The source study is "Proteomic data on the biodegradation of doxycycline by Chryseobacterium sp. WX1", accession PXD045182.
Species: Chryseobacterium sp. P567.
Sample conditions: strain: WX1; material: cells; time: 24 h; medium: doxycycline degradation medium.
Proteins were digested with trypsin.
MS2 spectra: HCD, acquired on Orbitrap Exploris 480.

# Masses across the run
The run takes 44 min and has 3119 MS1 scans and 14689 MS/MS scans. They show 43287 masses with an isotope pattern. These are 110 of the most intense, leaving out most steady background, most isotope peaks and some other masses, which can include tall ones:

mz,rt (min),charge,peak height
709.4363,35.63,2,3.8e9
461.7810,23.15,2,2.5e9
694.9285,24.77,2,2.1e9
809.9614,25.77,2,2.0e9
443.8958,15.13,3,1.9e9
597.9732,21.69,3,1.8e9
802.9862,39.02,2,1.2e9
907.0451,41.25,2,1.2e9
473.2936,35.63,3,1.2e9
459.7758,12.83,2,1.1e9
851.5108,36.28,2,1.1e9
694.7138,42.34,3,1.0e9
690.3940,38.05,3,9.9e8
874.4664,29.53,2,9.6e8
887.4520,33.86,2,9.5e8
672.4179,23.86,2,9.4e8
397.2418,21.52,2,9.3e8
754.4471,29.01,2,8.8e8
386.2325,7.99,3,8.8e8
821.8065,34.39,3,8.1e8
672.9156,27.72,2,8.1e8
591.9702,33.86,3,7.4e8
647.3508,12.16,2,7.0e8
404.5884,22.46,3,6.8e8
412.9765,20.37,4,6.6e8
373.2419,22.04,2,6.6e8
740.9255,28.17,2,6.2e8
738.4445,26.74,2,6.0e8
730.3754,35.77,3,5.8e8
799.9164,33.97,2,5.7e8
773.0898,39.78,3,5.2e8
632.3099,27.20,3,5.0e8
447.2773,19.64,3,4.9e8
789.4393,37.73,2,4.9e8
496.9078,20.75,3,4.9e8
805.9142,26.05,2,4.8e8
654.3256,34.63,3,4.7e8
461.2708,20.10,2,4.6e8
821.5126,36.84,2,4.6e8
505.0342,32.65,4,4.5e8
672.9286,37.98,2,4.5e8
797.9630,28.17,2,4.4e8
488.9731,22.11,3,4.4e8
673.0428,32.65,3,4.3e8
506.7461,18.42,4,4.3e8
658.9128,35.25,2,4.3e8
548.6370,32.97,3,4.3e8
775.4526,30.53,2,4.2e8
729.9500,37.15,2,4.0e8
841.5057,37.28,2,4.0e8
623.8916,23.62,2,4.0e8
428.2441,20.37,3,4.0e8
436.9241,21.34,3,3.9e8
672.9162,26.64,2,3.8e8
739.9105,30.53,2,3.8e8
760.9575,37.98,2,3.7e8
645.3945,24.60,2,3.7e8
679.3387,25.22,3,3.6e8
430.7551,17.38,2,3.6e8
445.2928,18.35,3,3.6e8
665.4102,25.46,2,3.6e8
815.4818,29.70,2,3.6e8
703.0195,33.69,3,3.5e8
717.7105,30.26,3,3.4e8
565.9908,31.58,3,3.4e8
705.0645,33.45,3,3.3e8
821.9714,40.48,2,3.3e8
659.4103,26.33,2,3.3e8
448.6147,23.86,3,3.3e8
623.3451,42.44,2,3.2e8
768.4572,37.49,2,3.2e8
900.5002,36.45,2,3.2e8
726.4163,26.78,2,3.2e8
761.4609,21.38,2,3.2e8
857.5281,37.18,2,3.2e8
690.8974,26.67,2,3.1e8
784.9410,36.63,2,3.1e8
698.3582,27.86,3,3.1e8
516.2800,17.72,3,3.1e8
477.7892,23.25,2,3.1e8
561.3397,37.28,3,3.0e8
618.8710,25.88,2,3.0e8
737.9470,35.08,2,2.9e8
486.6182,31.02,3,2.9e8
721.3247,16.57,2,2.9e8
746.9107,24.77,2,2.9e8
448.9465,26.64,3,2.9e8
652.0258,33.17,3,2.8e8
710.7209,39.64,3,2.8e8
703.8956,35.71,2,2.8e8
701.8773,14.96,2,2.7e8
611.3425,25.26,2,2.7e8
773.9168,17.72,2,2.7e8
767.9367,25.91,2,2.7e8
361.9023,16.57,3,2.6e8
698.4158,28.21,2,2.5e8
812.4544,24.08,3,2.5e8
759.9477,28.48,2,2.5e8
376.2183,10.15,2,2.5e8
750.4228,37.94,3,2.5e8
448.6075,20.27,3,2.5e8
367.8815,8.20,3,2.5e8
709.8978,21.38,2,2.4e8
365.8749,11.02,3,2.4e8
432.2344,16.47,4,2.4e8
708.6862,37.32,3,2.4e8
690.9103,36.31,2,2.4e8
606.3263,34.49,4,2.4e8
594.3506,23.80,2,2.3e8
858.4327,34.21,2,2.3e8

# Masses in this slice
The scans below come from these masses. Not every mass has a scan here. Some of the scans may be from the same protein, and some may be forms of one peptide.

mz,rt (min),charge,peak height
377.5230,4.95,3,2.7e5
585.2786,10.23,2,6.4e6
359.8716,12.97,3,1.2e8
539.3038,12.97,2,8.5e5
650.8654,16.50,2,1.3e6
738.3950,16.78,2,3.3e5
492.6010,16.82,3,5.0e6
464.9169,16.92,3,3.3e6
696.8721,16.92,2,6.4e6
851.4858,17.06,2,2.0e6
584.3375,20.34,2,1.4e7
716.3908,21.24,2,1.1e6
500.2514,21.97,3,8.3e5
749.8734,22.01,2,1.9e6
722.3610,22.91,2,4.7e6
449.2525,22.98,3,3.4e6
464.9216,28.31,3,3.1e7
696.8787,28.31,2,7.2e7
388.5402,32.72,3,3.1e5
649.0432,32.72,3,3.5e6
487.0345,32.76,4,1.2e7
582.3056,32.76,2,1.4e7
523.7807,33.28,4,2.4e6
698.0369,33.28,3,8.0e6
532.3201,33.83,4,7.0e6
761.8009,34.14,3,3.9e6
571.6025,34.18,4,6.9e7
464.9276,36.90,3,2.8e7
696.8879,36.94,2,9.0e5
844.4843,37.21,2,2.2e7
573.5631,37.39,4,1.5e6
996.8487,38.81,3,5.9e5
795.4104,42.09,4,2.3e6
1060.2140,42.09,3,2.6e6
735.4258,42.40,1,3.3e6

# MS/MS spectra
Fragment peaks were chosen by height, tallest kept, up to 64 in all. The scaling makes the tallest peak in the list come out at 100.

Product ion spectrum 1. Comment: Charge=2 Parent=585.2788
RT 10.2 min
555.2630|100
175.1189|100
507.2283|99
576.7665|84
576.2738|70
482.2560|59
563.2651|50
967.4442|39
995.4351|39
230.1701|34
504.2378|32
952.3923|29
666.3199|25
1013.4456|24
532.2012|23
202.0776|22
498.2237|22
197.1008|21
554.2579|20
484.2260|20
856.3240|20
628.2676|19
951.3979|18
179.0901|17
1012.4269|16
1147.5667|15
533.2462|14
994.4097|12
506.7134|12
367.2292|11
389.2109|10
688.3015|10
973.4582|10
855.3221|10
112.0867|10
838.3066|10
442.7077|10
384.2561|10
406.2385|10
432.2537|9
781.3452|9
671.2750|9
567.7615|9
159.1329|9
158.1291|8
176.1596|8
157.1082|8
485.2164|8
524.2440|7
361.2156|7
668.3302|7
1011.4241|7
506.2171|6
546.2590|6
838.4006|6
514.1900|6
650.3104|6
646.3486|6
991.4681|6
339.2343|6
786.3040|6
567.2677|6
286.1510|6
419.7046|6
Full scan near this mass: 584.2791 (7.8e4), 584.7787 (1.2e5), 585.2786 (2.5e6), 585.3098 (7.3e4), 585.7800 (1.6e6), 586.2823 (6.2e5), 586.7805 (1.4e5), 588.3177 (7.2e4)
Peaks accounted for: 112.0867 is imm R-NH3, 157.1082 is y1-H2O, 175.1189 is y1, 230.1701 is intact tag, 286.1510 is y2-H2O, 339.2343 is a1, 367.2292 is b1, 498.2237 is b6++, 504.2378 is b2, 576.2738 is precursor-H2O++, 576.7665 is precursor-NH3++, 666.3199 is y5, 786.3040 is y6-NH3, 967.4442 is a6, 995.4351 is b6
Possible identities:
#1 [+229.1629]-HDFNTER plus a sodium ion in place of a proton (+21.982 Da), site not determined (prob. 80%)
#2 other (prob. 20%)

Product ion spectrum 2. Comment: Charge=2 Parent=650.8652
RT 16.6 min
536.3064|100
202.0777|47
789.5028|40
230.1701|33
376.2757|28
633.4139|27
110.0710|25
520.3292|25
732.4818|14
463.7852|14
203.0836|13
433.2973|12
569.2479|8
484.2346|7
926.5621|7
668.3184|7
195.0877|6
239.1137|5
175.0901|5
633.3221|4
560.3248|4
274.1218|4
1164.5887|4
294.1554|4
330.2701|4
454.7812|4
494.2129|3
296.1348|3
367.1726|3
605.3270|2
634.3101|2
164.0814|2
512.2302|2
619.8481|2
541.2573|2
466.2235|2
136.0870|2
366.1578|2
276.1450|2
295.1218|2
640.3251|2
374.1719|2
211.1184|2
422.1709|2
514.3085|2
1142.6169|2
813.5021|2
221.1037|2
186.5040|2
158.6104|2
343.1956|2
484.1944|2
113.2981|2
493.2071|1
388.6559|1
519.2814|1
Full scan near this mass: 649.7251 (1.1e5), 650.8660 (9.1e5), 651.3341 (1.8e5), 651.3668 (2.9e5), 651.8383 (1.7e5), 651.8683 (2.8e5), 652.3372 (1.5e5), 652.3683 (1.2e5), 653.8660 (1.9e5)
Peaks accounted for: 110.0710 is imm H, 175.0901 is a2, 195.0877 is HG internal, 203.0836 is b2, 211.1184 is TH-CO internal, 221.1037 is TH-H2O internal, 230.1701 is intact tag, 239.1137 is TH internal, 274.1218 is b3, 294.1554 is HGV internal, 296.1348 is THG internal, 367.1726 is ATHG internal, 376.2757 is y1, 433.2973 is y2, 454.7812 is y7-H2O++, 463.7852 is y7++, 484.2346 is a5, 494.2129 is b5-H2O, 512.2302 is b5, 514.3085 is y8++, 520.3292 is y3, 541.2573 is a6, 569.2479 is b6, 633.4139 is y4, 640.3251 is a7, 668.3184 is b7, 732.4818 is y5, 789.5028 is y6, 926.5621 is y7
Possible identities:
#1 AMATHGVLSGK[+229.1629] (prob. 99%)

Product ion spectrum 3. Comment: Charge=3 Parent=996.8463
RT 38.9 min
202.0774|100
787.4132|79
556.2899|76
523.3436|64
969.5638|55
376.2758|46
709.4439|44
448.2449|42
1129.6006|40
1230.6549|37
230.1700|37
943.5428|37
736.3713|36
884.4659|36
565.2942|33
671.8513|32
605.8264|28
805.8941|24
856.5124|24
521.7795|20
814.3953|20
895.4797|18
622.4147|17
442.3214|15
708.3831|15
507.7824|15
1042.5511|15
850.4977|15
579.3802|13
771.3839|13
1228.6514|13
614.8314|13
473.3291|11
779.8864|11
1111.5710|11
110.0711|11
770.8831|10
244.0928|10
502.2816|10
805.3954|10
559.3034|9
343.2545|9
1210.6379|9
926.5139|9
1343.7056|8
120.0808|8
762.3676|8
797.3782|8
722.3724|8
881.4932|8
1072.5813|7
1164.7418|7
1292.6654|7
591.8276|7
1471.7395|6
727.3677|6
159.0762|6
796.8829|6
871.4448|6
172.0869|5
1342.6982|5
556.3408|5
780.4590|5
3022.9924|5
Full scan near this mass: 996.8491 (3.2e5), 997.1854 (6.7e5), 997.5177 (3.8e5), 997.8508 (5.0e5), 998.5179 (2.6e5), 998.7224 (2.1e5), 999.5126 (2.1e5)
Peaks accounted for: 110.0711 is imm H, 120.0808 is imm F, 159.0762 is TG internal, 230.1700 is intact tag, 244.0928 is NE internal, 343.2545 is b1, 376.2758 is y1, 442.3214 is b2, 448.2449 is b6++, 521.7795 is b7++, 523.3436 is y2, 556.2899 is b8-H2O++, 565.2942 is b8++, 579.3802 is b3, 605.8264 is b9-H2O++, 614.8314 is b9++, 622.4147 is y3, 671.8513 is b10++, 709.4439 is y4, 727.3677 is b11-H2O++, 736.3713 is b11++, 770.8831 is b12-H2O++, 771.3839 is b12-H2O++ M+1, 779.8864 is b12++, 780.4590 is b5, 814.3953 is b13-H2O++, 856.5124 is y5, 895.4797 is b6, 926.5139 is y6-NH3, 943.5428 is y6, 1042.5511 is b7, 1072.5813 is y7, 1111.5710 is b8-H2O, 1210.6379 is b9-H2O, 1228.6514 is b9, 1230.6549 is y9, 1342.6982 is b10, 1343.7056 is b10 M+1, 1471.7395 is b11
Possible identities:
#1 [+229.1629]-IVHSNDFSVNESSLTGESFSVFK[+229.1629] (prob. 99%)

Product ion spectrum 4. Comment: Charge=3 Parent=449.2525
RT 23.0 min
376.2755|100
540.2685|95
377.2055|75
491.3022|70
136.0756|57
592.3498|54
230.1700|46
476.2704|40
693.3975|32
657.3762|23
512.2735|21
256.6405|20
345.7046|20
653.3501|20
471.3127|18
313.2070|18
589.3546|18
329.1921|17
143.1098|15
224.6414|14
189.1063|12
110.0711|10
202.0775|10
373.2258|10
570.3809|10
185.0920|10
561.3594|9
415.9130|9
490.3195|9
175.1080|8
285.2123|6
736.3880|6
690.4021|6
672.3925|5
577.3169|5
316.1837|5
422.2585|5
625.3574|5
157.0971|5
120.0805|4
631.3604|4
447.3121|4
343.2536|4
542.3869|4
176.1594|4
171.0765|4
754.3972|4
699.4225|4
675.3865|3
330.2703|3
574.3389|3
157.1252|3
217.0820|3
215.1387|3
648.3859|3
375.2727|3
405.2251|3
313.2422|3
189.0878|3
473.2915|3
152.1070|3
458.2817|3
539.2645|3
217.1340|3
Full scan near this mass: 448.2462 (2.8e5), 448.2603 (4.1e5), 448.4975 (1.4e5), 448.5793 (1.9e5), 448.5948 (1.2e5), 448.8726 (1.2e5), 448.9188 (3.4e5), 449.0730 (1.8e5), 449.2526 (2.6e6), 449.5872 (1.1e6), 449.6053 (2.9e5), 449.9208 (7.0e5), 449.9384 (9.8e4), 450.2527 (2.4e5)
Peaks accounted for: 136.0756 is imm Y, 189.0878 is TD-CO internal, 215.1387 is LT internal, 217.0820 is TD internal, 230.1700 is intact tag, 316.1837 is LTT internal, 376.2755 is y1, 377.2055 is b1, 473.2915 is y2-H2O, 476.2704 is y6-H2O++, 491.3022 is y2, 512.2735 is a2, 540.2685 is b2, 574.3389 is y3-H2O, 589.3546 is b3-CH4SO, 592.3498 is y3, 625.3574 is a3, 653.3501 is b3, 675.3865 is y4-H2O, 690.4021 is b4-CH4SO, 693.3975 is y4, 736.3880 is b4-H2O, 754.3972 is b4
Possible identities:
#1 [+229.1629]-M[+15.9949]YLTTDK[+229.1629] (prob. 99%)

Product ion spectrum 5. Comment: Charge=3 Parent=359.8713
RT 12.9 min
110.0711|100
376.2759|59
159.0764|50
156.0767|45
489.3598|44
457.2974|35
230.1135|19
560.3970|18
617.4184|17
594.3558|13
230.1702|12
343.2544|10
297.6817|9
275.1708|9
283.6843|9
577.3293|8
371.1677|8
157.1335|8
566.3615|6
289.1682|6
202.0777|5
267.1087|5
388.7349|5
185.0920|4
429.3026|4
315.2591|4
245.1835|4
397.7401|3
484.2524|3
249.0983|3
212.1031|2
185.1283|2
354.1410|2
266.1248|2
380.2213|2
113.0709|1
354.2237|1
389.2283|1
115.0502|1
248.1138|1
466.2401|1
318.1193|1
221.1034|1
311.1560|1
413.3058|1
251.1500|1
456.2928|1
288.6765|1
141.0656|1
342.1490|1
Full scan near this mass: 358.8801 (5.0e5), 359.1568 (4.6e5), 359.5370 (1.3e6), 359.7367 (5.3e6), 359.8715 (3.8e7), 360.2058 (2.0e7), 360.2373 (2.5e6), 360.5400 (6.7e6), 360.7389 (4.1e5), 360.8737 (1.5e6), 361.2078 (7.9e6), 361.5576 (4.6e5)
Peaks accounted for: 110.0711 is imm H, 156.0767 is y1, 230.1702 is intact tag, 251.1500 is HL internal, 266.1248 is y2-H2O, 267.1087 is y2-NH3, 288.6765 is b3-H2O++, 289.1682 is b3-NH3++, 297.6817 is b3++, 311.1560 is y5++, 315.2591 is a1, 343.2544 is b1, 354.1410 is y3-NH3, 354.2237 is b4++, 371.1677 is y3, 388.7349 is b5-H2O++, 389.2283 is b5-NH3++, 397.7401 is b5++, 429.3026 is a2, 457.2974 is b2, 466.2401 is y4-H2O, 484.2524 is y4, 566.3615 is a3, 577.3293 is b3-NH3, 594.3558 is b3
Possible identities:
#1 [+229.1629]-INHLSQH (prob. 99%)

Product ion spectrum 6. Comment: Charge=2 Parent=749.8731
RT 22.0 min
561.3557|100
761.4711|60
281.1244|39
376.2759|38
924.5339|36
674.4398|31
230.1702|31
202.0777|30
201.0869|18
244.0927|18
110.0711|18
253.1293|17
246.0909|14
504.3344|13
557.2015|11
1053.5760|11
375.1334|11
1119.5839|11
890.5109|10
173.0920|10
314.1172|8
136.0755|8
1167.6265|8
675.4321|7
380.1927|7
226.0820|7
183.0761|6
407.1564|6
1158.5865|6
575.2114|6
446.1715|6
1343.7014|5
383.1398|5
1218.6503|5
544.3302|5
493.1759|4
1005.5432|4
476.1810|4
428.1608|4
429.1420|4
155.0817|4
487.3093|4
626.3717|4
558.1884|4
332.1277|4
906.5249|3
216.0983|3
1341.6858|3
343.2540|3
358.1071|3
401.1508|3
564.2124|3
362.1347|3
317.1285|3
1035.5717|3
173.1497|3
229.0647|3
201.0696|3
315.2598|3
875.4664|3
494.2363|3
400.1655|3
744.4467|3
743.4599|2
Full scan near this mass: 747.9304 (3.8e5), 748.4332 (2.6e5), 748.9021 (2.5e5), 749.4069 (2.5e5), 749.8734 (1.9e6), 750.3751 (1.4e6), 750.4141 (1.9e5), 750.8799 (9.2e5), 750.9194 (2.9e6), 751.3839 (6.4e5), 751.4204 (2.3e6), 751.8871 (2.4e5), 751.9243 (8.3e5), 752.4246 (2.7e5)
Peaks accounted for: 136.0755 is imm Y, 173.0920 is a2, 183.0761 is b2-H2O, 201.0869 is b2, 216.0983 is NE-CO internal, 226.0820 is NE-H2O internal, 230.1702 is intact tag, 244.0927 is NE internal, 246.0909 is MN internal, 314.1172 is b3-H2O, 317.1285 is AMN internal, 332.1277 is b3, 375.1334 is MNE internal, 376.2759 is y1, 407.1564 is NEY internal, 428.1608 is b4-H2O, 429.1420 is b4-NH3, 446.1715 is b4, 487.3093 is y2-NH3, 504.3344 is y2, 544.3302 is y3-NH3, 557.2015 is b5-H2O, 558.1884 is b5-NH3, 561.3557 is y3, 575.2114 is b5, 674.4398 is y4, 743.4599 is y5-H2O, 744.4467 is y5-NH3, 761.4711 is y5, 906.5249 is y6-H2O, 924.5339 is y6, 1035.5717 is y7-H2O, 1053.5760 is y7, 1167.6265 is y8
Possible identities:
#1 EAMNEYSIGQK[+229.1629] (prob. 99%)

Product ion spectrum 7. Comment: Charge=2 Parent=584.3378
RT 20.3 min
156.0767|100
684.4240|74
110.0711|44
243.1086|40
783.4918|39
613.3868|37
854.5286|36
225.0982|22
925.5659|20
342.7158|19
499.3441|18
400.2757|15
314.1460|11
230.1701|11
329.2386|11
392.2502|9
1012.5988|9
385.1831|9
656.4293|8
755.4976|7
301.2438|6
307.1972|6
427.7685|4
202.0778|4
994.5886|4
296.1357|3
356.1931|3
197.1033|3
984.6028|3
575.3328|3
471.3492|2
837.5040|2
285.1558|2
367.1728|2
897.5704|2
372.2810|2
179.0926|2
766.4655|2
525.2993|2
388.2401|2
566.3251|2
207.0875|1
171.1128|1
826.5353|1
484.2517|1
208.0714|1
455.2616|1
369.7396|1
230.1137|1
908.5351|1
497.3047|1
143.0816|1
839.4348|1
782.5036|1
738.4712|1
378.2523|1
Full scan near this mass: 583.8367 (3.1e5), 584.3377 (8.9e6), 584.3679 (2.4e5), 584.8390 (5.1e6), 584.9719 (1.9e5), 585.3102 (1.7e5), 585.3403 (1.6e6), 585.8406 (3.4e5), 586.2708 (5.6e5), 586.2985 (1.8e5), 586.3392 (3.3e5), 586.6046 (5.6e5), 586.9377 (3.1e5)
Peaks accounted for: 110.0711 is imm H, 143.0816 is AA internal, 156.0767 is y1, 171.1128 is AV internal, 225.0982 is y2-H2O, 230.1137 is AAS internal, 230.1701 is intact tag, 243.1086 is y2, 285.1558 is AVN internal, 296.1357 is y3-H2O, 301.2438 is a1, 314.1460 is y3, 329.2386 is b1, 356.1931 is AVNA internal, 367.1728 is y4-H2O, 372.2810 is a2, 385.1831 is y4, 400.2757 is b2, 471.3492 is a3, 484.2517 is y5, 499.3441 is b3, 575.3328 is precursor-H2O++, 613.3868 is b4, 656.4293 is a5, 684.4240 is b5, 755.4976 is a6, 766.4655 is b6-NH3, 783.4918 is b6, 826.5353 is a7, 837.5040 is b7-NH3, 839.4348 is y9, 854.5286 is b7, 897.5704 is a8, 908.5351 is b8-NH3, 925.5659 is b8, 984.6028 is a9, 994.5886 is b9-H2O, 1012.5988 is b9
Possible identities:
#1 [+229.1629]-VAVNAVAASH (prob. 99%)

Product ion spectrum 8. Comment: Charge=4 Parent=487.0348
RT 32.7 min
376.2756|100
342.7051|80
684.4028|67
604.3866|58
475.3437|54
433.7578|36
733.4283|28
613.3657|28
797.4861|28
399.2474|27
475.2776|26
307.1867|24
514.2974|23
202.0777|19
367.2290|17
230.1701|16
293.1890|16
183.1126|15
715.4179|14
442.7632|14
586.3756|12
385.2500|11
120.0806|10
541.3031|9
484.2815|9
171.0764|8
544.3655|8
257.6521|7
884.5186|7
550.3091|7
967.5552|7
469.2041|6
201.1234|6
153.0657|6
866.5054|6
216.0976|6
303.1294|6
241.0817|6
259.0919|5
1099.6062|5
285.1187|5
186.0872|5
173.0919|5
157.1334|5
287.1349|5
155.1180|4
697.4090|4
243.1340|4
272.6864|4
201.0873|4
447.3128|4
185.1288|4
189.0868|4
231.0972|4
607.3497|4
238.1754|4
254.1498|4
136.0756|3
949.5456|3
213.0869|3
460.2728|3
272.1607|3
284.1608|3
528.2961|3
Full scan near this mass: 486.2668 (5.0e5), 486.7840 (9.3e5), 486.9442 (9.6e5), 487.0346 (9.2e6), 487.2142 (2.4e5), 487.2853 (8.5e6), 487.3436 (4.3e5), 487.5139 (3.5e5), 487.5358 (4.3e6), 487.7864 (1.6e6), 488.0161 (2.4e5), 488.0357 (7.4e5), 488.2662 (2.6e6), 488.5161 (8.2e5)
Peaks accounted for: 120.0806 is imm F, 157.1334 is AL-CO internal, 171.0764 is ST-H2O internal, 183.1126 is LS-H2O internal, 185.1288 is AL internal, 189.0868 is ST internal, 201.1234 is LS internal, 216.0976 is TN internal, 230.1701 is intact tag, 231.0972 is EE-CO internal, 238.1754 is y2++, 241.0817 is EE-H2O internal, 243.1340 is IE internal, 254.1498 is ALS-H2O internal, 257.6521 is b2++, 259.0919 is EE internal, 272.1607 is ALS internal, 285.1187 is STN-H2O internal, 303.1294 is STN internal, 307.1867 is b3++, 342.7051 is b4++, 367.2290 is b1, 376.2756 is y1, 399.2474 is b5++, 433.7578 is b6-H2O++, 442.7632 is b6++, 475.3437 is y2, 484.2815 is b7-H2O++, 514.2974 is b2, 541.3031 is b8-H2O++, 550.3091 is b8++, 586.3756 is y3-H2O, 604.3866 is y3, 613.3657 is b3, 684.4028 is b4, 715.4179 is y4-H2O, 733.4283 is y4, 797.4861 is b5, 866.5054 is b6-H2O, 884.5186 is b6, 967.5552 is b7-H2O, 1099.6062 is b8
Possible identities:
#1 [+229.1629]-HFVALSTNIEEVK[+229.1629] (prob. 99%)

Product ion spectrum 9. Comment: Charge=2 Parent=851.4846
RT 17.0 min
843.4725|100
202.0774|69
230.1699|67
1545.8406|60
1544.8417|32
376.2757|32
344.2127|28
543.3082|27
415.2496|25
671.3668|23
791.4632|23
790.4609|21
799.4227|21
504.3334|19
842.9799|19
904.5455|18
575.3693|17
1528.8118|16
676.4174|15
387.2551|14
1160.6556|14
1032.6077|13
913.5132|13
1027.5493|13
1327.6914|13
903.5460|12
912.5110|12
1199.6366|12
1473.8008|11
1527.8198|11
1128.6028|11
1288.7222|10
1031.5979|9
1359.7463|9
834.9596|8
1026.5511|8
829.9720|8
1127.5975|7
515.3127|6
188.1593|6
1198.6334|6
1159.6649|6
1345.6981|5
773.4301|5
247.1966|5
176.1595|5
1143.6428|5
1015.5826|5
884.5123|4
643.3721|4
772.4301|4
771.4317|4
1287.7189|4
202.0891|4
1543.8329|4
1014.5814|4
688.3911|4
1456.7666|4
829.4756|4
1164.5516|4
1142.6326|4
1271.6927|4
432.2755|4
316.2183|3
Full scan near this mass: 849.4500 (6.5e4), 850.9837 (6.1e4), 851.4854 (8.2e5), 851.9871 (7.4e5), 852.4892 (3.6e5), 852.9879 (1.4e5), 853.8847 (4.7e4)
Peaks accounted for: 230.1699 is intact tag, 316.2183 is a1, 344.2127 is b1, 376.2757 is y1, 387.2551 is a2, 415.2496 is b2, 504.3334 is y2, 515.3127 is a3, 543.3082 is b3, 575.3693 is y3, 643.3721 is a4, 671.3668 is b4, 676.4174 is y4, 771.4317 is a5, 772.4301 is a5 M+1, 773.4301 is y5-NH3, 790.4609 is y5, 799.4227 is b5, 884.5123 is a6, 903.5460 is y6, 912.5110 is b6, 913.5132 is b6 M+1, 1014.5814 is y7-NH3, 1015.5826 is y7-NH3 M+1, 1026.5511 is b7, 1031.5979 is y7, 1127.5975 is b8, 1142.6326 is y8-NH3, 1143.6428 is y8-NH3 M+1, 1159.6649 is y8, 1198.6334 is b9, 1287.7189 is y9
Possible identities:
#1 [+229.1629]-NAQQQLNTAQK[+229.1629] (prob. 99%)

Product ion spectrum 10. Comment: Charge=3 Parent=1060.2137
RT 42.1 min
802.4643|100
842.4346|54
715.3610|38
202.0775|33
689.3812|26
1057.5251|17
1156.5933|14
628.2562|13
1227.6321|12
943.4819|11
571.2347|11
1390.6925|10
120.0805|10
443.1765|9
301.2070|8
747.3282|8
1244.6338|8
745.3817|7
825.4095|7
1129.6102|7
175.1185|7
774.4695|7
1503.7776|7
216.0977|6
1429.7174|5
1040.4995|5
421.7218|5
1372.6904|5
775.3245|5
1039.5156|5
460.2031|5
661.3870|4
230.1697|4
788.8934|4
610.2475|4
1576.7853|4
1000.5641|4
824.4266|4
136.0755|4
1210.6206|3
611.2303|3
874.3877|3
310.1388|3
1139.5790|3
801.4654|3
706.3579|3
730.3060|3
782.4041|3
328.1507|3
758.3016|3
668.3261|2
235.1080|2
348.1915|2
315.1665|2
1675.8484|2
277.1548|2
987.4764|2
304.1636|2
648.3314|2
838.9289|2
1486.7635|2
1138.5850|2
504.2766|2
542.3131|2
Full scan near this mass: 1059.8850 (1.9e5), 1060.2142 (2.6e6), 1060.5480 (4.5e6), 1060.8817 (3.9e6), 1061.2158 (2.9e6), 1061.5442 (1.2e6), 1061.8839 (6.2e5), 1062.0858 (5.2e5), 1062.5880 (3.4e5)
Peaks accounted for: 120.0805 is imm F, 136.0755 is imm Y, 175.1185 is y1, 216.0977 is NT internal, 230.1697 is intact tag, 235.1080 is YA internal, 277.1548 is LY internal, 301.2070 is b1, 304.1636 is y2, 310.1388 is PTE-H2O internal, 315.1665 is VNT internal, 328.1507 is PTE internal, 348.1915 is LYA internal, 421.7218 is y8++, 443.1765 is PTED internal, 504.2766 is y4, 542.3131 is b4, 571.2347 is PTEDQ internal, 628.2562 is PTEDQG internal, 648.3314 is y6, 661.3870 is a5, 689.3812 is b5, 745.3817 is y7, 774.4695 is a6, 802.4643 is b6, 824.4266 is y8-H2O, 825.4095 is y8-NH3, 842.4346 is y8, 943.4819 is y9, 1000.5641 is b8, 1039.5156 is y10-H2O, 1040.4995 is y10-NH3, 1057.5251 is y10, 1129.6102 is b9, 1138.5850 is y11-H2O, 1156.5933 is y11, 1227.6321 is y12, 1244.6338 is b10, 1372.6904 is b11, 1390.6925 is y13, 1429.7174 is b12, 1486.7635 is y14-NH3, 1503.7776 is y14, 1576.7853 is b13, 1675.8484 is b14
Possible identities:
#1 [+229.1629]-APSGFIPTEDQGFVLYAVNTPPGSSLER (prob. 99%)

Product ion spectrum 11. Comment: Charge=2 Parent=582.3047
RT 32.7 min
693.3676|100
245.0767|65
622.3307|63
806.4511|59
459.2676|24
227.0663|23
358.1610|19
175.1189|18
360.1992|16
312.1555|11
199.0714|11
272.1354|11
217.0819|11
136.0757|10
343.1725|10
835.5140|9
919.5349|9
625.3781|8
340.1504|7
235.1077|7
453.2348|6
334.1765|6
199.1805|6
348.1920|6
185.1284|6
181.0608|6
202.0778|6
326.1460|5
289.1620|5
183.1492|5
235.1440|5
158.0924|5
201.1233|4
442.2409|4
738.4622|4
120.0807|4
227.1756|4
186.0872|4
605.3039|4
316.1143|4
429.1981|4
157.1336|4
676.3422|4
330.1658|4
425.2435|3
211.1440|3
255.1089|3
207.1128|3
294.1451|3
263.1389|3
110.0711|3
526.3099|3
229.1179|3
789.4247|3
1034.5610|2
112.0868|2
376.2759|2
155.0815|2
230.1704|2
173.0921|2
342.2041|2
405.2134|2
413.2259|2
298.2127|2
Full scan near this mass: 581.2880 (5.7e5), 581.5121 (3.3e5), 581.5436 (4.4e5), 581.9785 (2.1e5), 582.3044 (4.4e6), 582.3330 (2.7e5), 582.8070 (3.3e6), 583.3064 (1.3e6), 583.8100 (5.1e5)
Peaks accounted for: 112.0868 is imm R-NH3, 136.0757 is imm Y, 157.1336 is LA-CO internal, 158.0924 is y1-NH3, 175.1189 is y1, 185.1284 is LA internal, 186.0872 is AN internal, 199.1805 is IL-CO internal, 201.1233 is DI-CO internal, 207.1128 is AY-CO internal, 217.0819 is a2, 227.0663 is b2-H2O, 227.1756 is IL internal, 229.1179 is DI internal, 235.1077 is AY internal, 235.1440 is YV-CO internal, 245.0767 is b2, 263.1389 is YV internal, 272.1354 is y2-NH3, 289.1620 is y2, 298.2127 is ILA internal, 330.1658 is a3, 334.1765 is AYV internal, 340.1504 is b3-H2O, 342.2041 is DIL internal, 343.1725 is y3-NH3, 348.1920 is LAY internal, 358.1610 is b3, 360.1992 is y3, 405.2134 is AYVA internal, 442.2409 is y4-NH3, 453.2348 is b4-H2O, 459.2676 is y4, 605.3039 is y5-NH3, 622.3307 is y5, 676.3422 is y6-NH3, 693.3676 is y6, 789.4247 is y7-NH3, 806.4511 is y7, 919.5349 is y8, 1034.5610 is y9
Possible identities:
#1 EDILAYVANR (prob. 99%)

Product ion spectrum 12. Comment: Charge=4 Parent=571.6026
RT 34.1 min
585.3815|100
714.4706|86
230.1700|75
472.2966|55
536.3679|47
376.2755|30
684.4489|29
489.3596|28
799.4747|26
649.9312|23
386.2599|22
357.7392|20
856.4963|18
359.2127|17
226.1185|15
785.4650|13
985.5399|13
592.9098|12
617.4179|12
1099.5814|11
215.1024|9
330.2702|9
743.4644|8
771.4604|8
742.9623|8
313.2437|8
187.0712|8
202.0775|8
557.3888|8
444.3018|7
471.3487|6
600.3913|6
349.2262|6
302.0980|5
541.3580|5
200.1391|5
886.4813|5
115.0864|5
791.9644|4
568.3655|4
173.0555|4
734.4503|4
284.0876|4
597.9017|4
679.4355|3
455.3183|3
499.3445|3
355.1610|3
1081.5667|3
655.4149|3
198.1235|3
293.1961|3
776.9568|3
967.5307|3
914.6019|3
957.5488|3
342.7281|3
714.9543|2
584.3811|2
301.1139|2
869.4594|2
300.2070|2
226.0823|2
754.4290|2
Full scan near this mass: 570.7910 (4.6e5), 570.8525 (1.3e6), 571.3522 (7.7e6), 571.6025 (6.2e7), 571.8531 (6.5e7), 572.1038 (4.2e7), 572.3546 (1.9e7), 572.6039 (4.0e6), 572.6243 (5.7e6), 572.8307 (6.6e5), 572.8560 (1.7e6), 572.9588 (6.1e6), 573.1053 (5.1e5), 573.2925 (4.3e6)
Peaks accounted for: 173.0555 is DG internal, 187.0712 is GE internal, 198.1235 is PQ-CO internal, 215.1024 is VD internal, 226.1185 is PQ internal, 230.1700 is intact tag, 284.0876 is DGE-H2O internal, 301.1139 is GEN internal, 302.0980 is DGE internal, 349.2262 is y4-NH3++, 357.7392 is y4++, 359.2127 is b1, 376.2755 is y1, 444.3018 is a2, 455.3183 is K[+229.1629]P internal, 471.3487 is y2-H2O, 472.2966 is b2, 489.3596 is y2, 536.3679 is y5++, 557.3888 is a3, 585.3815 is b3, 592.9098 is y6++, 600.3913 is y3-NH3, 617.4179 is y3, 649.9312 is y7++, 684.4489 is b4, 714.4706 is y4, 734.4503 is y9-NH3++, 742.9623 is y9++, 743.4644 is y9++ M+1, 776.9568 is b10-NH3++, 785.4650 is b10++, 791.9644 is y10-NH3++, 799.4747 is b5, 856.4963 is b6, 957.5488 is a7, 967.5307 is b7-H2O, 985.5399 is b7, 1081.5667 is b8-H2O, 1099.5814 is b8
Possible identities:
#1 [+229.1629]-EILVDGENIK[+229.1629]PQIK[+229.1629] (prob. 99%)

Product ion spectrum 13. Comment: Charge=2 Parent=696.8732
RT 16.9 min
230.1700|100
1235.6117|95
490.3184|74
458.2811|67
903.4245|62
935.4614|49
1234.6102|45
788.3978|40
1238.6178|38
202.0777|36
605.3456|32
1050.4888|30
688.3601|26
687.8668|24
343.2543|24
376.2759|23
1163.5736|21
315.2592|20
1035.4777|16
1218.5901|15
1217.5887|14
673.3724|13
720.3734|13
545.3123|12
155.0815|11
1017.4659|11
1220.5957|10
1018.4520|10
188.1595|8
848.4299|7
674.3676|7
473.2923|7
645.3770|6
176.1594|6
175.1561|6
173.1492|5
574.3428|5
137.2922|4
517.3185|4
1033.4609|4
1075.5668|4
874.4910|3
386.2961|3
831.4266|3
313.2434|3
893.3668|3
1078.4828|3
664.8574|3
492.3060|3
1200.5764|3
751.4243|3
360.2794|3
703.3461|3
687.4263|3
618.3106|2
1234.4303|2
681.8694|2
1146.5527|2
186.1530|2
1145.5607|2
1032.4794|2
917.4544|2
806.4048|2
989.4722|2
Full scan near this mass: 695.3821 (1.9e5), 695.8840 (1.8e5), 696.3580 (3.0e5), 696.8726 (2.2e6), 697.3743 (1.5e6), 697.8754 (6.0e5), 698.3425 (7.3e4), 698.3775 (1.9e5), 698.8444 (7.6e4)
Peaks accounted for: 230.1700 is intact tag, 315.2592 is a1, 343.2543 is b1, 376.2759 is y1, 458.2811 is b2, 473.2923 is y2-NH3, 490.3184 is y2, 517.3185 is a3, 545.3123 is b3, 605.3456 is y3, 645.3770 is a4, 673.3724 is b4, 687.8668 is precursor-H2O++, 688.3601 is precursor-NH3++, 703.3461 is y4-NH3, 720.3734 is y4, 788.3978 is b5, 848.4299 is y5, 903.4245 is b6, 917.4544 is y6-H2O, 935.4614 is y6, 989.4722 is a7, 1017.4659 is b7, 1032.4794 is y7-H2O, 1033.4609 is y7-NH3, 1050.4888 is y7
Possible identities:
#1 [+229.1629]-LDSQDDNK[+229.1629] (prob. 99%)

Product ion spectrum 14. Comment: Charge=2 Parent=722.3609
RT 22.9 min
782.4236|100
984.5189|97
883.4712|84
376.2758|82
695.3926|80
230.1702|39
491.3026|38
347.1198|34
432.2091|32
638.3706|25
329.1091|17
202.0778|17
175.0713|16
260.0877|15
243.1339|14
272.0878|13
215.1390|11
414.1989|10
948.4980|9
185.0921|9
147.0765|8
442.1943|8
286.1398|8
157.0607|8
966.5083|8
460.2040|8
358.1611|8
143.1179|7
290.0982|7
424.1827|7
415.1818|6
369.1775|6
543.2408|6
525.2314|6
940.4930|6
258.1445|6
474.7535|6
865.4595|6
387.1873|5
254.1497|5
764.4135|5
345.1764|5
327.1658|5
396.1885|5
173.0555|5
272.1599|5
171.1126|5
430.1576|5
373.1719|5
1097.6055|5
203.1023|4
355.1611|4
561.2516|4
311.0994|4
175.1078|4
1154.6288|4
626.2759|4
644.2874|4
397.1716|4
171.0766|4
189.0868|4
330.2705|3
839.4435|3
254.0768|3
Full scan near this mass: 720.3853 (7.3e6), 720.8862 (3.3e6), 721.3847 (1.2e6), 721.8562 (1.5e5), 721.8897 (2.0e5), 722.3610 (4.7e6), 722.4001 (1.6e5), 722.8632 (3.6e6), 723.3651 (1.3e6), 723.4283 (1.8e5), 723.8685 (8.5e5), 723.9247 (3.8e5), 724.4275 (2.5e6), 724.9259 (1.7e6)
Peaks accounted for: 143.1179 is GL-CO internal, 147.0765 is a2, 157.0607 is b2-H2O, 171.0766 is TS-H2O internal, 171.1126 is GL internal, 173.0555 is DG internal, 175.0713 is b2, 175.1078 is TT-CO internal, 185.0921 is TT-H2O internal, 189.0868 is TS internal, 203.1023 is TT internal, 215.1390 is LT internal, 230.1702 is intact tag, 254.1497 is GLT-H2O internal, 260.0877 is SDG internal, 272.0878 is b3-H2O, 272.1599 is GLT internal, 286.1398 is DGL internal, 290.0982 is b3, 329.1091 is b4-H2O, 347.1198 is b4, 373.1719 is SDGL internal, 376.2758 is y1, 387.1873 is DGLT internal, 432.2091 is a5, 442.1943 is b5-H2O, 460.2040 is b5, 491.3026 is y2, 543.2408 is b6-H2O, 561.2516 is b6, 638.3706 is y3, 644.2874 is b7-H2O, 695.3926 is y4, 764.4135 is y5-H2O, 782.4236 is y5, 865.4595 is y6-H2O, 883.4712 is y6, 966.5083 is y7-H2O, 984.5189 is y7, 1097.6055 is y8, 1154.6288 is y9
Possible identities:
#1 SSDGLTTSGFDK[+229.1629] (prob. 99%)

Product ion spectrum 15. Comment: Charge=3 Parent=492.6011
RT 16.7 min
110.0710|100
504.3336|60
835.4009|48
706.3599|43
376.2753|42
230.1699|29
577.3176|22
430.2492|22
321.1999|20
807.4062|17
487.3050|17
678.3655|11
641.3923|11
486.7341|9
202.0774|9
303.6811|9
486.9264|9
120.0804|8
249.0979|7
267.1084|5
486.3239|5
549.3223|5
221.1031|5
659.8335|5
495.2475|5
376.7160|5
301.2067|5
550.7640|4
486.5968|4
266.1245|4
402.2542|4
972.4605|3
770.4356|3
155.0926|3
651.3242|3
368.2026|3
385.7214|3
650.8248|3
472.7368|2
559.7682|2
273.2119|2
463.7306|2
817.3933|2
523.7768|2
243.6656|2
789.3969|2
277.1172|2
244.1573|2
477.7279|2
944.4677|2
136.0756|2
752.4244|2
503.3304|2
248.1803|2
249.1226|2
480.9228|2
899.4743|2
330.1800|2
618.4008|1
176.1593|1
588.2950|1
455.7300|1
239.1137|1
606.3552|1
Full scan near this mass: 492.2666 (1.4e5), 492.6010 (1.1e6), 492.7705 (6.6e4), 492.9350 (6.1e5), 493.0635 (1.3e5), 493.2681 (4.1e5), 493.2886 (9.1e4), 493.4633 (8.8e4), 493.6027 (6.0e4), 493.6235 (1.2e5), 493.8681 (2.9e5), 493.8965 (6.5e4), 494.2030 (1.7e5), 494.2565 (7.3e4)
Peaks accounted for: 110.0710 is imm H, 120.0804 is imm F, 230.1699 is intact tag, 239.1137 is Q[+0.9840]H-CO internal, 244.1573 is y2-NH3++, 249.1226 is EF-CO internal, 266.1245 is HQ internal, 267.1084 is Q[+0.9840]H internal, 273.2119 is a1, 277.1172 is EF internal, 301.2067 is b1, 321.1999 is y3++, 376.2753 is y1, 385.7214 is y4++, 402.2542 is a2, 430.2492 is b2, 477.7279 is b6-H2O++, 486.3239 is y2-H2O, 486.5968 is precursor-H2O+++, 486.7341 is b6++, 486.9264 is precursor-NH3+++, 487.3050 is y2-NH3, 504.3336 is y2, 523.7768 is y6++, 549.3223 is a3, 550.7640 is b7++, 577.3176 is b3, 588.2950 is y7++, 641.3923 is y3, 678.3655 is a4, 706.3599 is b4, 752.4244 is y4-H2O, 770.4356 is y4, 807.4062 is a5, 817.3933 is b5-H2O, 835.4009 is b5, 899.4743 is y5, 944.4677 is a6, 972.4605 is b6
Possible identities:
#1 [+229.1629]-AEFEQ[+0.9840]HQK[+229.1629] (prob. 99%)

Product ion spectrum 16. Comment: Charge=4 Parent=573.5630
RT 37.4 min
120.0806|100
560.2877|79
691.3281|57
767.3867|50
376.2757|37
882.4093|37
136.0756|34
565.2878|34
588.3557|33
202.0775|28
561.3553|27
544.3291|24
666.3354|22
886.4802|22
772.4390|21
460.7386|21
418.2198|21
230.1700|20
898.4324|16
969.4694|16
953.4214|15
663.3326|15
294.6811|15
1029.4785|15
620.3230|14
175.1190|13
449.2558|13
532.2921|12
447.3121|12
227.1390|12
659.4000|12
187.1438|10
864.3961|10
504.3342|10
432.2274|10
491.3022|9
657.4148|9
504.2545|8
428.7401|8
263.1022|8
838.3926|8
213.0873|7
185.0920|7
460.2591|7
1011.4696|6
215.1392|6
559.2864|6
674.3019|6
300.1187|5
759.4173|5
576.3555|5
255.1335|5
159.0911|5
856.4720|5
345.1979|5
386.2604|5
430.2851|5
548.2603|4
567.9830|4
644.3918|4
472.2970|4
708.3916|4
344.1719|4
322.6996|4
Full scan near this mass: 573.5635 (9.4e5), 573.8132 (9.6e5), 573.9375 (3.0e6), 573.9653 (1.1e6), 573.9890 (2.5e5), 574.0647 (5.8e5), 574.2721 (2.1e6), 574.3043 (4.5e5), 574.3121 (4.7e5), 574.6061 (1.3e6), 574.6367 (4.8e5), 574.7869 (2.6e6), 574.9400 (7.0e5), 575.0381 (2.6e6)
Peaks accounted for: 230.1700 is intact tag, 376.2757 is y1, 428.7401 is y7-CH4SO++, 430.2851 is b2, 447.3121 is y2, 460.7386 is y7++, 504.2545 is y8++, 504.3342 is y3, 544.3291 is b3, 561.3553 is y4, 644.3918 is y5-CH4SO, 657.4148 is b4, 708.3916 is y5, 759.4173 is y6-CH4SO, 772.4390 is b5, 856.4720 is y7-CH4SO, 886.4802 is b6
Possible identities:
#1 [+229.1629]-SLNLDNLTIASPDM[+15.9949]GGAK[+229.1629] (prob. 99%)

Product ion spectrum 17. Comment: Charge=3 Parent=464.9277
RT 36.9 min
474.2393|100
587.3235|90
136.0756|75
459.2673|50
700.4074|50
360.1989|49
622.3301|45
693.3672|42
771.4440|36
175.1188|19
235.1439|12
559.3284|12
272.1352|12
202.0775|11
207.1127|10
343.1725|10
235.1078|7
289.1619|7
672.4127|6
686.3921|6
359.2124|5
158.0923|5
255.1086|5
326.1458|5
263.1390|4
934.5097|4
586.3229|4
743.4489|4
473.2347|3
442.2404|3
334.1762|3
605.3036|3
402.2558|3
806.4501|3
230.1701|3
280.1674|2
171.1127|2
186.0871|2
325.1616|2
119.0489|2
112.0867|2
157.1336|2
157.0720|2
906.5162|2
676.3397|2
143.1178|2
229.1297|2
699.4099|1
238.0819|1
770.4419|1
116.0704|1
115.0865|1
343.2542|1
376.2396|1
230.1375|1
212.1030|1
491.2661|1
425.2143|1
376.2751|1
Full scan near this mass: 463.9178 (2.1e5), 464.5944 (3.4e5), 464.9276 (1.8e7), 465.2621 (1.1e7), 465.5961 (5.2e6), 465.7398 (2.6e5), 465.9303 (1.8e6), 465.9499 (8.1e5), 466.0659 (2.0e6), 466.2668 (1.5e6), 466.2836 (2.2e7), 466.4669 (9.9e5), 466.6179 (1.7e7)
Against scan 11, the neutral mass is about 229.17 Da heavier. Shared peaks include that scan's y1, y2, y3, y4, y5, y6 and y7. Moved by the same mass: that scan's b2 to 474.2393, b3 to 587.3235.
Peaks accounted for: 112.0867 is imm R-NH3, 136.0756 is imm Y, 143.1178 is VA-CO internal, 158.0923 is y1-NH3, 171.1127 is VA internal, 175.1188 is y1, 186.0871 is AN internal, 207.1127 is AY-CO internal, 230.1375 is y4++, 230.1701 is intact tag, 235.1078 is AY internal, 235.1439 is YV-CO internal, 263.1390 is YV internal, 272.1352 is y2-NH3, 289.1619 is y2, 334.1762 is AYV internal, 343.1725 is y3-NH3, 359.2124 is b1, 360.1989 is y3, 442.2404 is y4-NH3, 459.2673 is y4, 474.2393 is b2, 559.3284 is a3, 587.3235 is b3, 605.3036 is y5-NH3, 622.3301 is y5, 672.4127 is a4, 676.3397 is y6-NH3, 693.3672 is y6, 700.4074 is b4, 743.4489 is a5, 771.4440 is b5, 806.4501 is y7, 906.5162 is a6, 934.5097 is b6
Possible identities:
#1 [+229.1629]-EDILAYVANR (prob. 99%)

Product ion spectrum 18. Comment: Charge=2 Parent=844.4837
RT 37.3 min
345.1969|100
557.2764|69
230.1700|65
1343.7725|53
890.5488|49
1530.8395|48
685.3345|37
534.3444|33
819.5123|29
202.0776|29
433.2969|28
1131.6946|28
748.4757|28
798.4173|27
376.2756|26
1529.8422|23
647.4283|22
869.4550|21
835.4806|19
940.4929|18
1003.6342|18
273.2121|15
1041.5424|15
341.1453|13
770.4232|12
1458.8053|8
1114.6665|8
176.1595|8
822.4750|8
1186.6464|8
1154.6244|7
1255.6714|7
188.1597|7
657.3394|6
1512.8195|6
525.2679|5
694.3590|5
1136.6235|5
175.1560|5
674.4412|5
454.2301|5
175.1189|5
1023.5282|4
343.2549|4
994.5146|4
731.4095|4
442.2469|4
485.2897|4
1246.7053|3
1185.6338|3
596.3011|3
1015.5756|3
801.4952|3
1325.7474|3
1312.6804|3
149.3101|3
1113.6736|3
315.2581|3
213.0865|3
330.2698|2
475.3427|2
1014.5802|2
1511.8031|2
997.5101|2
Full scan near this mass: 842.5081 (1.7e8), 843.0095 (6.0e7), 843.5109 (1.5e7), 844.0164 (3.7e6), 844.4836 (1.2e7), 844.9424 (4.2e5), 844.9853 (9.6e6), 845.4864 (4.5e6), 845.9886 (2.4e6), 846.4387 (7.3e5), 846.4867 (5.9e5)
Peaks accounted for: 213.0865 is PD internal, 230.1700 is intact tag, 341.1453 is PDQ internal, 345.1969 is b1, 376.2756 is y1, 433.2969 is y2, 442.2469 is b2, 454.2301 is PDQI internal, 525.2679 is PDQIA internal, 534.3444 is y3, 557.2764 is b3, 596.3011 is PDQIAA internal, 647.4283 is y4, 657.3394 is a4, 685.3345 is b4, 748.4757 is y5, 770.4232 is a5, 798.4173 is b5, 801.4952 is y6-H2O, 819.5123 is y6, 835.4806 is precursor-H2O++, 869.4550 is b6, 890.5488 is y7, 940.4929 is b7, 1003.6342 is y8, 1023.5282 is b8-H2O, 1041.5424 is b8, 1113.6736 is y9-H2O, 1114.6665 is y9-NH3, 1131.6946 is y9, 1136.6235 is b9-H2O, 1154.6244 is b9, 1255.6714 is b10, 1343.7725 is y11
Possible identities:
#1 [+229.1629]-DPDQIAATLTGK[+229.1629] (prob. 99%)

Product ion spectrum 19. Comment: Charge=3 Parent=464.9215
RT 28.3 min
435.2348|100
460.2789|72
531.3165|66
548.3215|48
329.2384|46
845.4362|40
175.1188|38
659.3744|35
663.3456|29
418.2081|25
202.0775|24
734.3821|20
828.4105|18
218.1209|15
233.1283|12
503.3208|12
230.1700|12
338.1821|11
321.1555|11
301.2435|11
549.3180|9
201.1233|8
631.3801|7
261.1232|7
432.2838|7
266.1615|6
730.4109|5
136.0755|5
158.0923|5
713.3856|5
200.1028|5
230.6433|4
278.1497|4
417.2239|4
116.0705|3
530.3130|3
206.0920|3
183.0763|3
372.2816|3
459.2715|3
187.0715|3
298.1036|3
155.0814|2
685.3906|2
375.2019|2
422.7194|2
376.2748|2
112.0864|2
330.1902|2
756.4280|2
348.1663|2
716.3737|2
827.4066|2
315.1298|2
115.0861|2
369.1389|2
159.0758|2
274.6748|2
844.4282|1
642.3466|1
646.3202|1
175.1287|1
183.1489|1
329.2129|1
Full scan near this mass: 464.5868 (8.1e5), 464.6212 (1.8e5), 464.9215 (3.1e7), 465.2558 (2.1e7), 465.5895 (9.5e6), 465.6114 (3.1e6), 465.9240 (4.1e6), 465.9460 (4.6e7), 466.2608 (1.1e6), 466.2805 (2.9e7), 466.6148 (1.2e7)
Peaks accounted for: 112.0864 is imm R-NH3, 136.0755 is imm Y, 158.0923 is y1-NH3, 159.0758 is AD-CO internal, 175.1188 is y1, 187.0715 is AD internal, 200.1028 is AQ internal, 218.1209 is y3++, 230.1700 is intact tag, 233.1283 is PY-CO internal, 261.1232 is PY internal, 301.2435 is a1, 315.1298 is QAD internal, 321.1555 is y2-NH3, 329.2384 is b1, 338.1821 is y2, 417.2239 is y3-H2O, 418.2081 is y3-NH3, 422.7194 is y7-H2O++, 432.2838 is a2, 435.2348 is y3, 460.2789 is b2, 503.3208 is a3, 531.3165 is b3, 548.3215 is y4, 631.3801 is a4, 642.3466 is b4-NH3, 646.3202 is y5-NH3, 659.3744 is b4, 663.3456 is y5, 713.3856 is b5-NH3, 716.3737 is y6-H2O, 730.4109 is b5, 734.3821 is y6, 828.4105 is b6-NH3, 844.4282 is y7-H2O, 845.4362 is b6
Possible identities:
#1 [+229.1629]-VMAQADIPYR (prob. 99%)

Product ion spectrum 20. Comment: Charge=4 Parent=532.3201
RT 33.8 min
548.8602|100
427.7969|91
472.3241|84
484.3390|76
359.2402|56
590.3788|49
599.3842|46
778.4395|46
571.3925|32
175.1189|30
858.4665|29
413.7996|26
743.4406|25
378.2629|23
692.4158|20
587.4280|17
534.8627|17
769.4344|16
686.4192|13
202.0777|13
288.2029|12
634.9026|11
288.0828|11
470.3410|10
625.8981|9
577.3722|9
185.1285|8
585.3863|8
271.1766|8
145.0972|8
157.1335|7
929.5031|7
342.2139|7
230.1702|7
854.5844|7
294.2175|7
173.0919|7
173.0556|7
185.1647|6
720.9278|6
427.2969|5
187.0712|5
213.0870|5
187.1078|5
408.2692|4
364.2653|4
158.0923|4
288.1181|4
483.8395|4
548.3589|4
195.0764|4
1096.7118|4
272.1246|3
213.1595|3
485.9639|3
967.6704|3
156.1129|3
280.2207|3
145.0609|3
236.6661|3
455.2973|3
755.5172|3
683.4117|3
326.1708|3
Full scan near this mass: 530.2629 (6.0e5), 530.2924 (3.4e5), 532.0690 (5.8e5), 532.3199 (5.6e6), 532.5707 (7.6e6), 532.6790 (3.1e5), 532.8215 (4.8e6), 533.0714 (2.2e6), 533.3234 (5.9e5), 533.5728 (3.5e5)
Peaks accounted for: 145.0609 is DG-CO internal, 145.0972 is TA-CO internal, 157.1335 is IA-CO internal, 158.0923 is y1-NH3, 173.0556 is DG internal, 173.0919 is TA internal, 175.1189 is y1, 185.1285 is IA internal, 185.1647 is VL-CO internal, 187.0712 is AD internal, 213.1595 is VL internal, 230.1702 is intact tag, 236.6661 is y4++, 271.1766 is y2-NH3, 272.1246 is GDV internal, 288.0828 is DGD internal, 288.1181 is TAD internal, 288.2029 is y2, 294.2175 is b1++, 342.2139 is y3-NH3, 359.2402 is y3, 378.2629 is b3++, 427.7969 is b4++, 455.2973 is y4-NH3, 472.3241 is y4, 484.3390 is b5++, 548.8602 is b6++, 571.3925 is y5, 587.4280 is b1, 590.3788 is b7-H2O++, 599.3842 is b7++, 625.8981 is b8-H2O++, 634.9026 is b8++, 683.4117 is b9-H2O++, 686.4192 is y6, 692.4158 is b9++, 720.9278 is b10++, 743.4406 is y7, 755.5172 is b3, 769.4344 is b11-H2O++, 778.4395 is b11++, 854.5844 is b4, 858.4665 is y8, 929.5031 is y9, 967.6704 is b5, 1096.7118 is b6
Possible identities:
#1 [+229.1629]-K[+229.1629]PAVLETADGDVIAIR (prob. 99%)

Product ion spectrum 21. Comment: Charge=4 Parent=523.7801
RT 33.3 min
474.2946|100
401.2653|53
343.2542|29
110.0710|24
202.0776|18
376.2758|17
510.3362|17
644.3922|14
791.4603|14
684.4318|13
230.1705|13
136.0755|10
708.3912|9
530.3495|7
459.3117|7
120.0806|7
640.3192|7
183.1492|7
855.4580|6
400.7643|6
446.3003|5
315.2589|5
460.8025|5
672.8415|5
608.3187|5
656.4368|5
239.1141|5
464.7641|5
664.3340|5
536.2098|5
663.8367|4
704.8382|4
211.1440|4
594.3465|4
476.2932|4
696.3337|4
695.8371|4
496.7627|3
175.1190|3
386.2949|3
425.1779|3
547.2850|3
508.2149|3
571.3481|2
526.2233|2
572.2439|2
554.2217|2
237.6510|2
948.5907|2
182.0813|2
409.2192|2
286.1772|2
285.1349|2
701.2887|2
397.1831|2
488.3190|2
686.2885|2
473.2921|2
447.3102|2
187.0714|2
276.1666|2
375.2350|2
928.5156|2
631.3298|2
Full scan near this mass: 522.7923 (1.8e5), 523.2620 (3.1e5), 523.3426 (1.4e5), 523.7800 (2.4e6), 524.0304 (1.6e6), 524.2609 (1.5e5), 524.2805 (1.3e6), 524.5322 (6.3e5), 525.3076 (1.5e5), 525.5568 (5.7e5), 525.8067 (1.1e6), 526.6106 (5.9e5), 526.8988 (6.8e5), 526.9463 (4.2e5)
Peaks accounted for: 110.0710 is imm H, 120.0806 is imm F, 183.1492 is PL-CO internal, 187.0714 is EG internal, 211.1440 is PL internal, 230.1705 is intact tag, 239.1141 is TH internal, 285.1349 is HF internal, 315.2589 is a1, 343.2542 is b1, 376.2758 is y1, 425.1779 is GETH internal, 446.3003 is a2, 459.3117 is y2-CH4SO, 464.7641 is y6-CH4SO++, 474.2946 is b2, 496.7627 is y6++, 530.3495 is y3-CH4SO, 547.2850 is y7++, 571.3481 is b3, 594.3465 is y3, 608.3187 is y9-CH4SO++, 640.3192 is y9++, 644.3922 is y4-CH4SO, 656.4368 is a4, 672.8415 is y10-CH4SO++, 684.4318 is b4, 695.8371 is y10-H2O++, 696.3337 is y10-H2O++ M+1, 704.8382 is y10++, 708.3912 is y4, 791.4603 is y5-CH4SO, 855.4580 is y5, 928.5156 is y6-CH4SO
Possible identities:
#1 [+229.1629]-LMPLEGETHFNAM[+15.9949]K[+229.1629] (prob. 99%)

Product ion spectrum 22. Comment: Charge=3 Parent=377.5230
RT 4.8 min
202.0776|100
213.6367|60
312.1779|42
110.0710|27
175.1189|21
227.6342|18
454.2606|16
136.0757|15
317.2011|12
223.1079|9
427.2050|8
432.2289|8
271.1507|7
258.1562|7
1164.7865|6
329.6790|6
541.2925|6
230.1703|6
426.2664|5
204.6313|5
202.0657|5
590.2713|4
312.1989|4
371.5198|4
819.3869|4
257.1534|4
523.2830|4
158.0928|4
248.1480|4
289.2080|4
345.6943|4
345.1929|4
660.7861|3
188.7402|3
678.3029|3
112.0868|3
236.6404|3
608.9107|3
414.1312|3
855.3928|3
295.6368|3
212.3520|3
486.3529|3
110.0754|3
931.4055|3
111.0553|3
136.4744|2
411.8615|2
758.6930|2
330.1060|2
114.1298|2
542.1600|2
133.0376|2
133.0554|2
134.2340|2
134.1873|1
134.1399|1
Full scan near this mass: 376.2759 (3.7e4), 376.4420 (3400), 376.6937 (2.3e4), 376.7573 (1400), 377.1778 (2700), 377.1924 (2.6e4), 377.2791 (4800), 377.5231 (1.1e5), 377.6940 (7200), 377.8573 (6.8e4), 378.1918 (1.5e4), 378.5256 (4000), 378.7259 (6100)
Peaks accounted for: 110.0710 is imm H, 112.0868 is imm R-NH3, 136.0757 is imm Y, 158.0928 is y1-NH3, 175.1189 is y1, 227.6342 is b2++, 230.1703 is intact tag, 271.1507 is b3++, 289.2080 is a1, 295.6368 is y4++, 312.1779 is y2, 317.2011 is b1, 371.5198 is precursor-H2O+++, 426.2664 is a2, 427.2050 is y3, 454.2606 is b2, 523.2830 is b3-H2O, 541.2925 is b3, 590.2713 is y4, 819.3869 is b5
Possible identities:
#1 [+229.1629]-SHSYDHR (prob. 99%)

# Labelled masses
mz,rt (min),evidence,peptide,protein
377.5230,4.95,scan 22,[+229.1629]-SHSYDHR,Dihydrolipoamide acetyltransferase component of pyruvate dehydrogenase complex (A0AAD0YYC0)
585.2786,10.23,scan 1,[+229.1629]-HDFNTER with a sodium ion in place of a proton (+21.982 Da); the site is not settled (uncertain),"rpsO, if the peptide is right"
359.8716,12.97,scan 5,[+229.1629]-INHLSQH,rpsO
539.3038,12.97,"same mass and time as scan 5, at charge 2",[+229.1629]-INHLSQH,rpsO
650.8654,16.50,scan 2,AMATHGVLSGK[+229.1629],ribose-phosphate diphosphokinase (A0A411DRL4)
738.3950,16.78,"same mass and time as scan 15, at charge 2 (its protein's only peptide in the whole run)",[+229.1629]-AEFEQ[+0.9840]HQK[+229.1629],Type VI secretion system transmembrane protein TssO (A0A411DN75) (rests on one peptide)
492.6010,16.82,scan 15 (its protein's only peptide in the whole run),[+229.1629]-AEFEQ[+0.9840]HQK[+229.1629],Type VI secretion system transmembrane protein TssO (A0A411DN75) (rests on one peptide)
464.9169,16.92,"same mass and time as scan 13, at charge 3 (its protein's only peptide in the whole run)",[+229.1629]-LDSQDDNK[+229.1629],Response regulator transcription factor (A0A411DSD7) (rests on one peptide)
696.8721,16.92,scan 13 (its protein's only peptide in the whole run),[+229.1629]-LDSQDDNK[+229.1629],Response regulator transcription factor (A0A411DSD7) (rests on one peptide)
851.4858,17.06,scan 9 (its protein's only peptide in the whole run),[+229.1629]-NAQQQLNTAQK[+229.1629],Efflux RND transporter periplasmic adaptor subunit (A0A411DJS4) (rests on one peptide)
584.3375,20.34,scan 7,[+229.1629]-VAVNAVAASH,Aminopeptidase P family protein (A0A411DIP1)
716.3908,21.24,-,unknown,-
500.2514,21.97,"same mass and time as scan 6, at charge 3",EAMNEYSIGQK[+229.1629],Aminopeptidase P family protein (A0A411DIP1)
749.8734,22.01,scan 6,EAMNEYSIGQK[+229.1629],Aminopeptidase P family protein (A0A411DIP1)
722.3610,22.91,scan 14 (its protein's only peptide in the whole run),SSDGLTTSGFDK[+229.1629],1-acyl-sn-glycerol-3-phosphate acyltransferase (A0A411DIK5) (rests on one peptide)
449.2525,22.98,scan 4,[+229.1629]-M[+15.9949]YLTTDK[+229.1629],rpsO
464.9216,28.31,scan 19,[+229.1629]-VMAQADIPYR,Efflux RND transporter permease subunit (A0A411DK92)
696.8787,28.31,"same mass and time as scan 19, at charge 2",[+229.1629]-VMAQADIPYR,Efflux RND transporter permease subunit (A0A411DK92)
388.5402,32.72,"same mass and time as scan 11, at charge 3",EDILAYVANR,a variant or close relative of Dihydrolipoamide acetyltransferase component of pyruvate dehydrogenase complex (A0AAD0YYC0)
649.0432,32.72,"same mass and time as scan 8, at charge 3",[+229.1629]-HFVALSTNIEEVK[+229.1629],pgi
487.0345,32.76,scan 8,[+229.1629]-HFVALSTNIEEVK[+229.1629],pgi
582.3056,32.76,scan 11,EDILAYVANR,a variant or close relative of Dihydrolipoamide acetyltransferase component of pyruvate dehydrogenase complex (A0AAD0YYC0)
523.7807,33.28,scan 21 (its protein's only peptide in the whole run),[+229.1629]-LMPLEGETHFNAM[+15.9949]K[+229.1629],3-phosphoglycerate dehydrogenase (A0A411DT63) (rests on one peptide)
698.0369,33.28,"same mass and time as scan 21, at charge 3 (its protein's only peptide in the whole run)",[+229.1629]-LMPLEGETHFNAM[+15.9949]K[+229.1629],3-phosphoglycerate dehydrogenase (A0A411DT63) (rests on one peptide)
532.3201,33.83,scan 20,[+229.1629]-K[+229.1629]PAVLETADGDVIAIR,Dihydrolipoamide acetyltransferase component of pyruvate dehydrogenase complex (A0AAD0YYC0)
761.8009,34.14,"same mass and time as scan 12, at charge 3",[+229.1629]-EILVDGENIK[+229.1629]PQIK[+229.1629],pgi
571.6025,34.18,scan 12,[+229.1629]-EILVDGENIK[+229.1629]PQIK[+229.1629],pgi
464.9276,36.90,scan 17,[+229.1629]-EDILAYVANR,a variant or close relative of Dihydrolipoamide acetyltransferase component of pyruvate dehydrogenase complex (A0AAD0YYC0)
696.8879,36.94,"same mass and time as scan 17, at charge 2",[+229.1629]-EDILAYVANR,a variant or close relative of Dihydrolipoamide acetyltransferase component of pyruvate dehydrogenase complex (A0AAD0YYC0)
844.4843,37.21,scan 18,[+229.1629]-DPDQIAATLTGK[+229.1629],Efflux RND transporter permease subunit (A0A411DK92)
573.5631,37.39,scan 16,[+229.1629]-SLNLDNLTIASPDM[+15.9949]GGAK[+229.1629],ribose-phosphate diphosphokinase (A0A411DRL4)
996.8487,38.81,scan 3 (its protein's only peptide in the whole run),[+229.1629]-IVHSNDFSVNESSLTGESFSVFK[+229.1629],Cation-translocating P-type ATPase (A0A411DTP3) (rests on one peptide)
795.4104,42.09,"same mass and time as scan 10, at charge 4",[+229.1629]-APSGFIPTEDQGFVLYAVNTPPGSSLER,Efflux RND transporter permease subunit (A0A411DK92)
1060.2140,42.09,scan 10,[+229.1629]-APSGFIPTEDQGFVLYAVNTPPGSSLER,Efflux RND transporter permease subunit (A0A411DK92)
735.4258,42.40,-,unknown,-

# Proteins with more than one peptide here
- Scans 2 and 16: 2 peptides of ribose-phosphate diphosphokinase (EU348_18170, A0A411DRL4, Chryseobacterium indologenes). These scans cover residues 158-175 and 245-255 of its 312 residues.
- Scans 4 and 5: 2 peptides of Small ribosomal subunit protein uS15 (rpsO, A0A411DQR4, Chryseobacterium indologenes). These scans cover residues 1-7 and 36-42 of its 89 residues. Scan 1 may belong here too.
- Scans 6 and 7: 2 peptides of Aminopeptidase P family protein (EU348_03315, A0A411DIP1, Chryseobacterium indologenes). These scans cover residues 110-119 and 333-343 of its 589 residues.
- Scans 8 and 12: 2 peptides of Glucose-6-phosphate isomerase (pgi, A0A411DP30, Chryseobacterium indologenes). These scans cover residues 107-120 and 237-249 of its 546 residues.
- Scans 10, 18 and 19: 3 peptides of Efflux RND transporter permease subunit (EU348_06050, A0A411DK92, Chryseobacterium indologenes). These scans cover residues 563-590, 646-657 and 773-782 of its 1060 residues.
- Scans 11, 17, 20 and 22: 3 peptides of Dihydrolipoamide acetyltransferase component of pyruvate dehydrogenase complex (EG352_04380, A0AAD0YYC0, Chryseobacterium indologenes) or of its close relatives.